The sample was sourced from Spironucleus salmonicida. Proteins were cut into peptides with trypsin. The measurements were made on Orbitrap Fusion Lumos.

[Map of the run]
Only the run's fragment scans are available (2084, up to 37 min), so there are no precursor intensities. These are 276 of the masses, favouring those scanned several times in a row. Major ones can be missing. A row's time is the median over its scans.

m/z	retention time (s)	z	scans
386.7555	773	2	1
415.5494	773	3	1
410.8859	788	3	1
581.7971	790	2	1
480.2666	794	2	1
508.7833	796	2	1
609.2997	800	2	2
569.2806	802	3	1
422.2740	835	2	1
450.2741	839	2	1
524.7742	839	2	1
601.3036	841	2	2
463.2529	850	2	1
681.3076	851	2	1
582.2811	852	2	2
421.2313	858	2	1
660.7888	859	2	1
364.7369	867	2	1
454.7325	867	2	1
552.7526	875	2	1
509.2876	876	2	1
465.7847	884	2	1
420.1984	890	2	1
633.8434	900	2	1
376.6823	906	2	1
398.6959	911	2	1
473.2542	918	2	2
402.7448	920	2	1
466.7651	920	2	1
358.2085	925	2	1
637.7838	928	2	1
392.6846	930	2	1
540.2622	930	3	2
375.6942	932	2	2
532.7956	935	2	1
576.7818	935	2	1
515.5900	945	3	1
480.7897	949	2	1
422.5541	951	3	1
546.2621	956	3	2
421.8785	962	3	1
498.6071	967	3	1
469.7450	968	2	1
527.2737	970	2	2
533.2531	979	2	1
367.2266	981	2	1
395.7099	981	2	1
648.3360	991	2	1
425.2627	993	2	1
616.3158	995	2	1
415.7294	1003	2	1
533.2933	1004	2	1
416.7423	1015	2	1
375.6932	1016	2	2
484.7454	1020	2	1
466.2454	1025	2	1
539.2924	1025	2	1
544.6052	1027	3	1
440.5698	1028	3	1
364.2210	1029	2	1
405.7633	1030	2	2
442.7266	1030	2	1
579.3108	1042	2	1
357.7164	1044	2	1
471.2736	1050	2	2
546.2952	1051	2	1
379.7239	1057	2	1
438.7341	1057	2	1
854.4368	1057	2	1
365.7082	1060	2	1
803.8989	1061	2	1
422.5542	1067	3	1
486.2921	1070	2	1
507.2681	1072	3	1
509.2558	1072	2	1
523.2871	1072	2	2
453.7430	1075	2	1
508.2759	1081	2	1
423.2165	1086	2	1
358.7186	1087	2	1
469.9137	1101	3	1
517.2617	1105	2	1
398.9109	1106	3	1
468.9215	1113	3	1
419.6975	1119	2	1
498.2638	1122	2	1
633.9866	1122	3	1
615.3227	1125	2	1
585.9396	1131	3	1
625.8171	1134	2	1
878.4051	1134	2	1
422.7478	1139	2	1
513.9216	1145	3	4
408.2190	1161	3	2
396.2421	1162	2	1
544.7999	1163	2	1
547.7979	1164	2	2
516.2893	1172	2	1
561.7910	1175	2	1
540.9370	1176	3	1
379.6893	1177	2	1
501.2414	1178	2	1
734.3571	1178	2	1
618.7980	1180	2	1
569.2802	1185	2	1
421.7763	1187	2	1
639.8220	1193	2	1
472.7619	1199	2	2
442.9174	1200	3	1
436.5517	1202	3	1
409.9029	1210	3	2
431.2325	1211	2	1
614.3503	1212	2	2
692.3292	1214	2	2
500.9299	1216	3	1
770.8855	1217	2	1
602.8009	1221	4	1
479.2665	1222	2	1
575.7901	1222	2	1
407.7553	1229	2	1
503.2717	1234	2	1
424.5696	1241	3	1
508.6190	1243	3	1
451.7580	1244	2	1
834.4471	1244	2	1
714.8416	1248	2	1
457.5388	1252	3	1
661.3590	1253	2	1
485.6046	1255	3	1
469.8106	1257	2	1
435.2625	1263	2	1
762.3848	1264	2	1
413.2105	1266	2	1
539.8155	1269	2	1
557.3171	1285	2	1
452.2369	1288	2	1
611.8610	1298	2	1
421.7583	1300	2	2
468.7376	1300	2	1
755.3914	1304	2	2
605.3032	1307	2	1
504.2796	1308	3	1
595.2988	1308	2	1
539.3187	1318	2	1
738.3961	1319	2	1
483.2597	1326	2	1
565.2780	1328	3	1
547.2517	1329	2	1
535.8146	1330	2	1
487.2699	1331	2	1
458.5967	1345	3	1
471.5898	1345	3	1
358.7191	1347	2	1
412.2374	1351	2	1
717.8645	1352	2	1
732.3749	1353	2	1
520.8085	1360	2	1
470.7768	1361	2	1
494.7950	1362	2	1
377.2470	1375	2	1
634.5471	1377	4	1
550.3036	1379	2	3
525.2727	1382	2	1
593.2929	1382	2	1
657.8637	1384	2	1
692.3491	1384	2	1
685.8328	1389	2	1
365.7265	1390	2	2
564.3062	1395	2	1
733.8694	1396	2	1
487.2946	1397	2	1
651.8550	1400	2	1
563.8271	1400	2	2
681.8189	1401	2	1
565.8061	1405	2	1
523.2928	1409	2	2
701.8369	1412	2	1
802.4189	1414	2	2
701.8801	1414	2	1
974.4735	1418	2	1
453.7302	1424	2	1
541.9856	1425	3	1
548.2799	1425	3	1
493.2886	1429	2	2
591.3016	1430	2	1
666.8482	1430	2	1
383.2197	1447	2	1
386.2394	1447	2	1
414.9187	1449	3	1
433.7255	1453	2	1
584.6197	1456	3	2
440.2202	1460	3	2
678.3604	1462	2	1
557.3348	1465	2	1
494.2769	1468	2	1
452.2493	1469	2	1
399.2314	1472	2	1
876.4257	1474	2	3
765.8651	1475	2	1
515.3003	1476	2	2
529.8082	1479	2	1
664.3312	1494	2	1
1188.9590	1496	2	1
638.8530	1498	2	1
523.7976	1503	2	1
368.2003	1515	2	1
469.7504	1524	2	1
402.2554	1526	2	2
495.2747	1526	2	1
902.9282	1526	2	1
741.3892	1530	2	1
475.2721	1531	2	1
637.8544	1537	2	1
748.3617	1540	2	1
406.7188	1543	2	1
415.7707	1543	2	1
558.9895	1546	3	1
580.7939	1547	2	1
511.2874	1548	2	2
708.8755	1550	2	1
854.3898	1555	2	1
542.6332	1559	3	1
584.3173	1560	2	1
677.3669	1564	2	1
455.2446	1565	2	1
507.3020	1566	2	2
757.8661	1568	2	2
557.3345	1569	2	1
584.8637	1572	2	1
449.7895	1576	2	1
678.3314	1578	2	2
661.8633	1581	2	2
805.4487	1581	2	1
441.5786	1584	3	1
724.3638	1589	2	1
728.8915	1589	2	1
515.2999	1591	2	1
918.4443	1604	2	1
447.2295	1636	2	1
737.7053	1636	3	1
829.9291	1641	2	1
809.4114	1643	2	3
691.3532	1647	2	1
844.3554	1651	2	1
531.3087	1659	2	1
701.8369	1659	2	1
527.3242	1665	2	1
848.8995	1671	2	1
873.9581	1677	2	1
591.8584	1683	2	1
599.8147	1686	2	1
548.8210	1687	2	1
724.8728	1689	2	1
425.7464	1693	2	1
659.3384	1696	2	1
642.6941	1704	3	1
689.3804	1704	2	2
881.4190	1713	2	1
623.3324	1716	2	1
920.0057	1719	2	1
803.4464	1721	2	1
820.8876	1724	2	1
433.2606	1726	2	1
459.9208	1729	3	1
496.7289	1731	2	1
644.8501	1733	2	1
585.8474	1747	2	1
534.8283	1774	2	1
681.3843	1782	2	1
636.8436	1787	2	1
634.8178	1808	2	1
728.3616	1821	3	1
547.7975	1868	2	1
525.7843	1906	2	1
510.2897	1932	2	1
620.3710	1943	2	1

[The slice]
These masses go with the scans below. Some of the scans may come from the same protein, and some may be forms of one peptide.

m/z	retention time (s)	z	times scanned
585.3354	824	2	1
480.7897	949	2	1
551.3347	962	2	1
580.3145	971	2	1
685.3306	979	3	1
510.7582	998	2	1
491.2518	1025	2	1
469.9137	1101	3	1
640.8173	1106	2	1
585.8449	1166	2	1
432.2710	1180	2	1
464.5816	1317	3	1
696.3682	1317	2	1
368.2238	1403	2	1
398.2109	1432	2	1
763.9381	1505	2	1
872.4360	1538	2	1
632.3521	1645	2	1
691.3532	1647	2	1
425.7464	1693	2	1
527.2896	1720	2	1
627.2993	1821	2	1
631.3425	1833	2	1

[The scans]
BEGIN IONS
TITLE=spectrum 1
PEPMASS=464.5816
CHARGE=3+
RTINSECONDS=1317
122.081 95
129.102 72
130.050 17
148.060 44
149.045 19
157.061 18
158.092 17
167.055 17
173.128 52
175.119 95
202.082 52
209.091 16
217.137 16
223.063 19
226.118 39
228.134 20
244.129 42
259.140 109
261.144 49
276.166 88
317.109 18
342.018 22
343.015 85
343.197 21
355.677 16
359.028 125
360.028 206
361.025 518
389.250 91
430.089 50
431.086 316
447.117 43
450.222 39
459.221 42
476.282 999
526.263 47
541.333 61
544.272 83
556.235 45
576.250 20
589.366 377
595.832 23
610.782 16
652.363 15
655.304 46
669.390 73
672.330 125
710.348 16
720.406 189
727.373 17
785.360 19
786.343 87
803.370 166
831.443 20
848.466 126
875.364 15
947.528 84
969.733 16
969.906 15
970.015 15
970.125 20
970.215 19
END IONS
Interpreted peaks: 175.12 y1, 276.17 y2, 389.25 y3, 476.28 y4, 589.37 y5, 720.41 y6, 848.47 y7, 947.53 y8, 595.83 y10^2, 202.08 b2, 317.11 b3, 544.27 b5, 672.33 b6, 803.37 b7, 158.09 y1-NH3, 259.14 y2-NH3, 831.44 y7-NH3, 526.26 b5-H2O, 655.30 b6-NH3, 785.36 b7-H2O, 786.34 b7-NH3, 450.22 b8-NH3^2, 228.13 int VQ, 244.13 int DK, 343.20 int DKV
Proposed sequence: SNDKVQMISITR
Confidence: very strong, 99%

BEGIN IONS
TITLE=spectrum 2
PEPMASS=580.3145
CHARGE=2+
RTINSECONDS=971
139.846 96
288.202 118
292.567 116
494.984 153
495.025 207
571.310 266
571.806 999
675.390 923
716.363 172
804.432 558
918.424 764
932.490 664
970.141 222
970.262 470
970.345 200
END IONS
Interpreted peaks: 675.39 y5, 804.43 y6, 932.49 y7, 571.31 precursor-H2O^2, 571.81 precursor-NH3^2
Proposed sequence: QVQEPFKQR
Confidence: strong, 90%

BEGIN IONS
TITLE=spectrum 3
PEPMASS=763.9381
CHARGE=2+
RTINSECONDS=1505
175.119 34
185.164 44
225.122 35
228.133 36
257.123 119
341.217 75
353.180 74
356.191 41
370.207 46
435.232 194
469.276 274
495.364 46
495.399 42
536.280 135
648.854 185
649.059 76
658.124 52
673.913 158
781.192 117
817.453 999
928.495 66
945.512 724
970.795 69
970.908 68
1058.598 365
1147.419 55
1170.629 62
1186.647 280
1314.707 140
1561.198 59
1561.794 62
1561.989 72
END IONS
Interpreted peaks: 175.12 y1, 435.23 y3, 536.28 y4, 817.45 y7, 945.51 y8, 1058.60 y9, 1186.65 y10, 1314.71 y11, 341.22 b3, 469.28 b4, 648.85 y11-H2O^2, 185.16 a2, 228.13 int VQ, 257.12 int QQ, 356.19 int VQQ, 370.21 int QQI
Proposed sequence: IVQQIQPALTPYR
Confidence: very strong, 99%

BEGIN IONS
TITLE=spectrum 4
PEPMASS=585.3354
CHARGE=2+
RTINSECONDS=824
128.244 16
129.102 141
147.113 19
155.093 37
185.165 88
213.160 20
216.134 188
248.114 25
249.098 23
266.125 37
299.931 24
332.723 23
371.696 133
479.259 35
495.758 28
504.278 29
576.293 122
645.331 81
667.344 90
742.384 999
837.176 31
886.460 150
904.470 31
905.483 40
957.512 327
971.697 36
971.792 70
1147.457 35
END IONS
Interpreted peaks: 645.33 y6, 742.38 y7, 371.70 y7^2, 957.51 y9, 479.26 y9^2, 213.16 b2, 185.17 a2, 216.13 int SK
Proposed sequence: VISKPPTQGSR
Confidence: moderate, 70%
Alternatives: something unlisted [very weak, 30%]

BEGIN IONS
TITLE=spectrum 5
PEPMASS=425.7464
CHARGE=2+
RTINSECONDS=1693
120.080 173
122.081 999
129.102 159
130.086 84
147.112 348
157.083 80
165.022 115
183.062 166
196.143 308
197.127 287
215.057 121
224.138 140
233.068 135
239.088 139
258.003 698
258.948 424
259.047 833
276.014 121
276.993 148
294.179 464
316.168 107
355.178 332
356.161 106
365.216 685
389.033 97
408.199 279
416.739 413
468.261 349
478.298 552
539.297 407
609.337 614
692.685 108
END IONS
Interpreted peaks: 147.11 y1, 294.18 y2, 365.22 y3, 478.30 y4, 609.34 y5, 129.10 y1-H2O, 130.09 y1-NH3, 224.14 b2-H2O, 355.18 b3-H2O, 356.16 b3-NH3, 468.26 b4-H2O, 539.30 b5-H2O, 416.74 precursor-H2O^2, 316.17 int MLA, 120.08 immonium F
Proposed sequence: QLMLAFK
Confidence: very strong, 99%

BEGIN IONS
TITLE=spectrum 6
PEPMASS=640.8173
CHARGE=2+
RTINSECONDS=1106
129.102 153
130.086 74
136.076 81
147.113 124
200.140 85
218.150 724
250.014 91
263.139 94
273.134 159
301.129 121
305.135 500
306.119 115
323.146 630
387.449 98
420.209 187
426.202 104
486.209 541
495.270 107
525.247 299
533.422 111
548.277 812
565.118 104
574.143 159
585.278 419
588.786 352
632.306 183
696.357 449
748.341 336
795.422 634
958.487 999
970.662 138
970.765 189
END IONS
Interpreted peaks: 147.11 y1, 218.15 y2, 420.21 y4, 696.36 y6, 795.42 y7, 958.49 y8, 548.28 y9^2, 323.15 b3, 486.21 b4, 585.28 b5, 748.34 b6, 129.10 y1-H2O, 130.09 y1-NH3, 200.14 y2-H2O, 305.14 b3-H2O, 306.12 b3-NH3, 632.31 precursor-NH3^2, 263.14 int YV, 273.13 int HY-CO, 301.13 int HY, 426.20 int YVY, 136.08 immonium Y
Proposed sequence: NAHYVYISDAK
Confidence: very strong, 99%

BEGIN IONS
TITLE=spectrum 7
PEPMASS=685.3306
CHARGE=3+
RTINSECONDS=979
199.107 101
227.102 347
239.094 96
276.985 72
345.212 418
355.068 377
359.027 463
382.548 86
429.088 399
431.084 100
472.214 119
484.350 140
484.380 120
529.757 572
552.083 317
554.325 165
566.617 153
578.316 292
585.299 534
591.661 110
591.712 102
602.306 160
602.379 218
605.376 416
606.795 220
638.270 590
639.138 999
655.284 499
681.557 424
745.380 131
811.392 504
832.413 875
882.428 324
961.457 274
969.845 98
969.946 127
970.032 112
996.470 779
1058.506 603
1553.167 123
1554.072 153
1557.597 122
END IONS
Interpreted peaks: 345.21 y3, 745.38 y7, 832.41 y8, 961.46 y9, 1058.51 y10, 529.76 y10^2, 472.21 b4, 585.30 b5, 811.39 b7, 882.43 b8, 996.47 b9, 199.11 int PT, 227.10 int PE
Proposed sequence: ERGEIPEANPESSGQQPTK
Confidence: very strong, 99%

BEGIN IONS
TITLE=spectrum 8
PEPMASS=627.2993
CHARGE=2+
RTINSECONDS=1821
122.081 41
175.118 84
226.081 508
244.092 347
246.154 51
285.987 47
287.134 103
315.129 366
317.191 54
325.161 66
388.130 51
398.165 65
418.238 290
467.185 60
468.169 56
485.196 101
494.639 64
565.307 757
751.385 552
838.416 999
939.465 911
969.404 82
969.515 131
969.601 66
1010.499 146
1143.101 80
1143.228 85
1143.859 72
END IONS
Interpreted peaks: 175.12 y1, 246.15 y2, 317.19 y3, 418.24 y4, 565.31 y5, 751.39 y6, 838.42 y7, 939.47 y8, 1010.50 y9, 244.09 b2, 315.13 b3, 226.08 b2-H2O, 398.17 b4-H2O, 485.20 b5-H2O, 287.13 a3
Proposed sequence: [+42.0106]-SNATSWFTAAR
Confidence: very strong, 99%

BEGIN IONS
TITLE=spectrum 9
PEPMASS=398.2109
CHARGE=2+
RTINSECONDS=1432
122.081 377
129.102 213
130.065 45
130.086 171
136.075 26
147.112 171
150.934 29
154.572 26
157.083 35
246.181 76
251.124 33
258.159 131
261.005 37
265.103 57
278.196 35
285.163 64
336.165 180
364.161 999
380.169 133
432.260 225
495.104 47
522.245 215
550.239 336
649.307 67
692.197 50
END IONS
Interpreted peaks: no ion series assigned
Proposed sequence: no peptide assigned

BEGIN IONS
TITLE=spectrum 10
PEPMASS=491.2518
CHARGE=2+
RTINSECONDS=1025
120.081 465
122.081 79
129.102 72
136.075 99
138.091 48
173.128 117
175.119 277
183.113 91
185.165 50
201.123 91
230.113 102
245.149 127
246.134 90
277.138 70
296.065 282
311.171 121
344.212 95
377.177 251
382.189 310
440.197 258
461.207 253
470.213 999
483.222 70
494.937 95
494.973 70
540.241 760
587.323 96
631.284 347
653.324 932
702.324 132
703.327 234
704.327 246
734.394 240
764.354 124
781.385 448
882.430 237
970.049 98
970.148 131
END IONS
Interpreted peaks: 175.12 y1, 377.18 y3, 540.24 y4, 653.32 y5, 781.39 y6, 882.43 y7, 201.12 b2, 764.35 y6-NH3, 382.19 y6-H2O^2, 183.11 b2-H2O, 311.17 b3-H2O, 587.32 b5-H2O, 173.13 a2, 230.11 int TQ, 136.08 immonium Y
Proposed sequence: VTQLYSDR
Confidence: very strong, 99%

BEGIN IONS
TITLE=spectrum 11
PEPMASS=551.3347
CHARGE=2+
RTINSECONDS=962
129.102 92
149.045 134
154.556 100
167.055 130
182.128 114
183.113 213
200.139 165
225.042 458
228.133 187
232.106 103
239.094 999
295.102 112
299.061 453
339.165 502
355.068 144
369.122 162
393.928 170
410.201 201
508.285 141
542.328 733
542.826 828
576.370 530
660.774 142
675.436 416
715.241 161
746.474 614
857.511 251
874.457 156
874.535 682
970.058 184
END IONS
Interpreted peaks: 576.37 y5, 675.44 y6, 746.47 y7, 874.54 y8, 228.13 b2, 129.10 y1-H2O, 857.51 y8-NH3, 339.17 b3-NH3, 410.20 b4-NH3, 508.29 b5-H2O, 200.14 a2, 542.33 precursor-H2O^2, 542.83 precursor-H2O^2 iso1
Proposed sequence: QVQAVSKLTK
Confidence: strong, 90%

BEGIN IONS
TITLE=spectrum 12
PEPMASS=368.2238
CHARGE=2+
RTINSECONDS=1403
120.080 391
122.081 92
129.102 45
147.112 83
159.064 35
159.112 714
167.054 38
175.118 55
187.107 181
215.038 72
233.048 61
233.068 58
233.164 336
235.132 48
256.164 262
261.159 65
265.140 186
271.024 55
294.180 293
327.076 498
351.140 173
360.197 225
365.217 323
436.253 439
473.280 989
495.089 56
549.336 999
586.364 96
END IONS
Interpreted peaks: 147.11 y1, 294.18 y2, 365.22 y3, 436.25 y4, 549.34 y5, 187.11 b2, 129.10 y1-H2O, 159.11 a2, 256.16 int IAA, 120.08 immonium F
Proposed sequence: SVIAAFK
Confidence: very strong, 99%

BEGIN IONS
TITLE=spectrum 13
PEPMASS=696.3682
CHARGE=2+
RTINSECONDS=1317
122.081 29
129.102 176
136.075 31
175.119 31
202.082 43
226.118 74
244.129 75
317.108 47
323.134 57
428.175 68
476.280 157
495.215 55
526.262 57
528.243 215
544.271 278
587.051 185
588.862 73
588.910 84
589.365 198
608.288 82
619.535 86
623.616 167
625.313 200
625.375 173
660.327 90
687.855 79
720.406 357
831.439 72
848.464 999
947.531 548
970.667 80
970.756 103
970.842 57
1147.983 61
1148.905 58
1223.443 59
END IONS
Same neutral mass as scan 1, at another charge and at about the same time. Shared peaks include that scan's b3, b5, y1, y4, y5, y6, y7 and y8.
Interpreted peaks: 175.12 y1, 476.28 y4, 589.37 y5, 720.41 y6, 848.46 y7, 947.53 y8, 202.08 b2, 317.11 b3, 544.27 b5, 831.44 y7-NH3, 428.18 b4-NH3, 526.26 b5-H2O, 687.86 precursor-NH3^2, 244.13 int DK
Proposed sequence: SNDKVQMISITR
Confidence: very strong, 99%

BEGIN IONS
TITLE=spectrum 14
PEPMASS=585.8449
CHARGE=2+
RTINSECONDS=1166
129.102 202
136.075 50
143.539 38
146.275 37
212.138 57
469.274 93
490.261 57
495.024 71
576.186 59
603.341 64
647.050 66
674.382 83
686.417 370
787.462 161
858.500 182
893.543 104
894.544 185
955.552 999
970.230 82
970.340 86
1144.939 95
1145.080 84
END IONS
Interpreted peaks: 686.42 y6, 787.46 y7, 858.50 y8, 955.55 y9, 469.27 y9-H2O^2
Proposed sequence: SKPATPTILSR
Confidence: strong, 90%

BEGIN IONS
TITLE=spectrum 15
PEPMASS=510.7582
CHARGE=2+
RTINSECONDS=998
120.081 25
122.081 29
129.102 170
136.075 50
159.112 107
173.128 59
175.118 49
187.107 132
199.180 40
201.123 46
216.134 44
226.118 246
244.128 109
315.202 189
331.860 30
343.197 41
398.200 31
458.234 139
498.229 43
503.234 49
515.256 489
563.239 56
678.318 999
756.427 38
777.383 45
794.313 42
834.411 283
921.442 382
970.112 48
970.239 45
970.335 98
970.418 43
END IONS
Interpreted peaks: 175.12 y1, 458.23 y4, 515.26 y5, 678.32 y6, 777.38 y7, 834.41 y8, 921.44 y9, 187.11 b2, 244.13 b3, 343.20 b4, 498.23 y5-NH3, 226.12 b3-H2O, 159.11 a2, 216.13 a3, 315.20 a4, 136.08 immonium Y
Proposed sequence: VSGVYGPGER
Confidence: very strong, 99%

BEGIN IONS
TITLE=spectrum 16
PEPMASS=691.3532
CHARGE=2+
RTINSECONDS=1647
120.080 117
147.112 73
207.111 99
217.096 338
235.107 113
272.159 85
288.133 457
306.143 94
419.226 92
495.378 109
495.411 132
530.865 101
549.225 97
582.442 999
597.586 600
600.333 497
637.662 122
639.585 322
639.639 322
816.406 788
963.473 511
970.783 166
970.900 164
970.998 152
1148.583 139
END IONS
Interpreted peaks: 147.11 y1, 600.33 y5, 816.41 y7, 963.47 y8, 235.11 b2, 306.14 b3, 419.23 b4, 217.10 b2-H2O, 288.13 b3-H2O, 207.11 a2, 272.16 int SAL, 120.08 immonium F
Proposed sequence: FSALFSEPEVQK
Confidence: very strong, 99%

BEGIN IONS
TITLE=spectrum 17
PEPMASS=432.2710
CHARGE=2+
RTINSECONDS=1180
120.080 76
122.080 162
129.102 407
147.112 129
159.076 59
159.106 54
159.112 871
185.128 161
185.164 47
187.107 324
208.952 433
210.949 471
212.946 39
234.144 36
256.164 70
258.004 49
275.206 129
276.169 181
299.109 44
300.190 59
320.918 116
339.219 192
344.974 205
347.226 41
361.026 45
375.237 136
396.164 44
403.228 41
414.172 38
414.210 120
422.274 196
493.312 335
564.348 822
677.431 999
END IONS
Relative to scan 12, this peptide measures about 128.09 Da heavier. Recurring here: scan 12's b2 and y1. Moved by the same mass: that scan's y2 to 422.27 (y3 here), y3 to 493.31 (y4 here), y4 to 564.35 (y5 here), y5 to 677.43 (y6 here).
Interpreted peaks: 147.11 y1, 275.21 y2, 422.27 y3, 493.31 y4, 564.35 y5, 677.43 y6, 339.22 y6^2, 187.11 b2, 300.19 b3, 129.10 y1-H2O, 159.11 a2, 185.13 int IA, 256.16 int IAA, 276.17 int FK, 120.08 immonium F
Proposed sequence: SVIAAFKK
Confidence: very strong, 99%

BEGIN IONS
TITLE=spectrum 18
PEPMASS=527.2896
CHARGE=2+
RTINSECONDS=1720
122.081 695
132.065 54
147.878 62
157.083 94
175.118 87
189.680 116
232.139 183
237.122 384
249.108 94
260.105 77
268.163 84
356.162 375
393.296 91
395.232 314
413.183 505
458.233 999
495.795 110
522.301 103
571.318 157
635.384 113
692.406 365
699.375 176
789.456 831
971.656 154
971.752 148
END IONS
Interpreted peaks: 175.12 y1, 522.30 y4, 635.38 y5, 692.41 y6, 789.46 y7, 395.23 y7^2, 237.12 a2, 268.16 int PGL
Proposed sequence: TYPGLFLSR
Confidence: very strong, 99%

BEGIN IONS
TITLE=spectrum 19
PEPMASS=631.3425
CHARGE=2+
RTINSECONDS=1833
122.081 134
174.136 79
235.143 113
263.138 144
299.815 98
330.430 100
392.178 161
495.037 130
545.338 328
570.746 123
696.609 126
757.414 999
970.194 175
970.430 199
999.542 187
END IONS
Interpreted peaks: 545.34 y5, 757.41 y7, 999.54 y9, 263.14 b2, 392.18 b3, 235.14 a2
Proposed sequence: VYELPDLISGR
Confidence: strong, 90%

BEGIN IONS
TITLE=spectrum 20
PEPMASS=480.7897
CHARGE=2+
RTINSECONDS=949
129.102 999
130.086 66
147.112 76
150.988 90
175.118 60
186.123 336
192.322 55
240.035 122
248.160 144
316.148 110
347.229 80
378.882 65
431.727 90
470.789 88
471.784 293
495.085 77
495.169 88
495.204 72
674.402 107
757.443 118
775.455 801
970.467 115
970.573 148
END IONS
Interpreted peaks: 147.11 y1, 248.16 y2, 347.23 y3, 674.40 y6, 775.46 y7, 186.12 b2, 129.10 y1-H2O, 130.09 y1-NH3, 757.44 y7-H2O, 471.78 precursor-H2O^2, 316.15 int TDV
Proposed sequence: GKTDVLVTK
Confidence: very strong, 99%

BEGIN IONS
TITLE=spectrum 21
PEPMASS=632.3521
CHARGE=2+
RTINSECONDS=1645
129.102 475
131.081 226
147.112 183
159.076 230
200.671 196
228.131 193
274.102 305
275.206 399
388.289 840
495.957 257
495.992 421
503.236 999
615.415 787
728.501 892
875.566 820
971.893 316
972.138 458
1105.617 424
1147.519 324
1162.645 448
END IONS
Interpreted peaks: 147.11 y1, 275.21 y2, 388.29 y3, 615.42 y5, 728.50 y6, 875.57 y7, 1105.62 y9, 1162.65 y10, 159.08 b2, 274.10 b3, 129.10 y1-H2O, 131.08 a2, 228.13 int IN
Proposed sequence: TGDDFINILKK
Confidence: very strong, 99%

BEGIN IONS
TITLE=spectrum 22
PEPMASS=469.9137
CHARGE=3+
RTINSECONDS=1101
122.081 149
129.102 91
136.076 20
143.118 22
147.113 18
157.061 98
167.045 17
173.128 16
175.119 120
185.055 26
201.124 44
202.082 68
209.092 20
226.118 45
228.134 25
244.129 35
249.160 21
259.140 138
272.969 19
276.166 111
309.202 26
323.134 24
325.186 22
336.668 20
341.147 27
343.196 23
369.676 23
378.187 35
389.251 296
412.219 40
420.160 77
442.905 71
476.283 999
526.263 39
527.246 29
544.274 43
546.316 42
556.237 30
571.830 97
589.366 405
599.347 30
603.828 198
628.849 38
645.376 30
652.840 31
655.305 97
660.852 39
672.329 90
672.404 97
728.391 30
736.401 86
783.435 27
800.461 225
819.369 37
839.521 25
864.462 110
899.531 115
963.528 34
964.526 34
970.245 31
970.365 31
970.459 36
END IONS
Relative to scan 1, this peptide measures about 16.00 Da heavier. Shared peaks include that scan's b2, b5, b6, y1, y2, y3, y4 and y5. Moved by the same mass, divided by the ion's charge: scan 1's b7 to 819.37, y6 to 736.40, y7 to 864.46, y8 to 963.53, y10^2 to 603.83.
Interpreted peaks: 175.12 y1, 276.17 y2, 389.25 y3, 476.28 y4, 589.37 y5, 736.40 y6, 864.46 y7, 963.53 y8, 546.32 y9^2, 603.83 y10^2, 660.85 y11^2, 202.08 b2, 544.27 b5, 672.33 b6, 336.67 b6^2, 819.37 b7, 259.14 y2-NH3, 672.40 y6-CH4SO, 800.46 y7-CH4SO, 899.53 y8-CH4SO, 571.83 y10-CH4SO^2, 628.85 y11-CH4SO^2, 185.06 b2-NH3, 526.26 b5-H2O, 527.25 b5-NH3, 655.31 b6-NH3, 173.13 int IS-CO, 201.12 int IS, 228.13 int VQ, 244.13 int DK, 343.20 int DKV, 964.53 y8 iso1
Proposed sequence: SNDKVQM[+15.9949]ISITR
Confidence: very strong, 99%

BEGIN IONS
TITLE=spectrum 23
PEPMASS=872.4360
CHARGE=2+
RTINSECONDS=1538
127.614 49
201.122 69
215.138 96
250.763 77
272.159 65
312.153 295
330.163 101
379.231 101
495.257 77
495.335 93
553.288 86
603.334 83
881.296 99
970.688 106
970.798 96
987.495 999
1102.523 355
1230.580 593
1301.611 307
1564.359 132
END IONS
Interpreted peaks: 603.33 y5, 987.50 y9, 1102.52 y10, 1230.58 y12, 1301.61 y13, 330.16 b3, 312.15 b3-H2O, 215.14 a2, 201.12 int LS, 272.16 int SLA
Proposed sequence: ELSLAGADPATDEEVVK
Confidence: strong, 90%

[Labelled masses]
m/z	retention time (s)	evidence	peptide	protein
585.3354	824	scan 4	VISKPPTQGSR (uncertain)	Uncharacterized protein (A0A9P8LTS9), if the peptide is right
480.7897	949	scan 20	GKTDVLVTK	rRNA 2'-O-methyltransferase fibrillarin (V6LQL9)
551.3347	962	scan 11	QVQAVSKLTK	Uncharacterized protein (A0A9P8LTS9)
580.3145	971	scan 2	QVQEPFKQR	Annexin (V6LZS9)
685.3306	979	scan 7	ERGEIPEANPESSGQQPTK	protein-tyrosine-phosphatase (A0A9P8LKF6)
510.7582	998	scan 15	VSGVYGPGER	NAD dependent epimerase/dehydratase (V6LCI0)
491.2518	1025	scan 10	VTQLYSDR	Annexin (V6LZS9)
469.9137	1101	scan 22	SNDKVQM[+15.9949]ISITR	Annexin (V6LZS9)
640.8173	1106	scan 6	NAHYVYISDAK	NAD dependent epimerase/dehydratase (V6LCI0)
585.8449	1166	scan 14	SKPATPTILSR	Uncharacterized protein (A0A9P8LTS9)
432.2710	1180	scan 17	SVIAAFKK	40S ribosomal protein S7 (V6LX05)
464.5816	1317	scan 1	SNDKVQMISITR	Annexin (V6LZS9)
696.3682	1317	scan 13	SNDKVQMISITR	Annexin (V6LZS9)
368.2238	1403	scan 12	SVIAAFK	40S ribosomal protein S7 (V6LX05)
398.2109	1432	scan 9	unknown	-
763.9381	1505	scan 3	IVQQIQPALTPYR	protein-tyrosine-phosphatase (A0A9P8LKF6)
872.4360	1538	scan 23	ELSLAGADPATDEEVVK	Uncharacterized protein (A0A9P8LTS9)
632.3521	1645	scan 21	TGDDFINILKK	Annexin (V6LZS9)
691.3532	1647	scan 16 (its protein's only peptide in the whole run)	FSALFSEPEVQK	Annexin (V6LJW5) (rests on one peptide)
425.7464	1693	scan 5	QLMLAFK	Annexin (V6LZS9)
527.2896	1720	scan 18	TYPGLFLSR	rRNA 2'-O-methyltransferase fibrillarin (V6LQL9)
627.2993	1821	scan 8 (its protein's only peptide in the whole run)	[+42.0106]-SNATSWFTAAR	Ankyrin repeat-containing protein (A0A9P8S264) (rests on one peptide)
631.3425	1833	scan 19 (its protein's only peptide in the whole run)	VYELPDLISGR	WD domain, G-beta repeat-containing protein (V6LJ21) (rests on one peptide)

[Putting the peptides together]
- Scans 1, 2, 5, 10, 13, 21 and 22: 5 peptides of Annexin (SS50377_10477, V6LZS9). These scans cover residues 32-43, 202-221, 248-254 and 266-273 of its 311 residues.
- Scans 3 and 7: 2 peptides of protein-tyrosine-phosphatase (SS50377_27785, A0A9P8LKF6). These scans cover residues 196-208 and 411-429 of its 583 residues.
- Scans 6 and 15: 2 peptides of NAD dependent epimerase/dehydratase (SS50377_19097, V6LCI0). These scans cover residues 117-127 and 170-179 of its 354 residues.
- Scans 11, 14 and 23: 3 peptides of Uncharacterized protein (SS50377_24412, A0A9P8LTS9). These scans cover residues 167-183 and 212-232 of its 339 residues. Scan 4 may belong here too.
- Scans 12 and 17: 2 peptides of 40S ribosomal protein S7 (SS50377_11092, V6LX05). These scans cover residues 16-23 of its 173 residues.
- Scans 18 and 20: 2 peptides of rRNA 2'-O-methyltransferase fibrillarin (SS50377_13348, V6LQL9). These scans cover residues 101-118 of its 324 residues.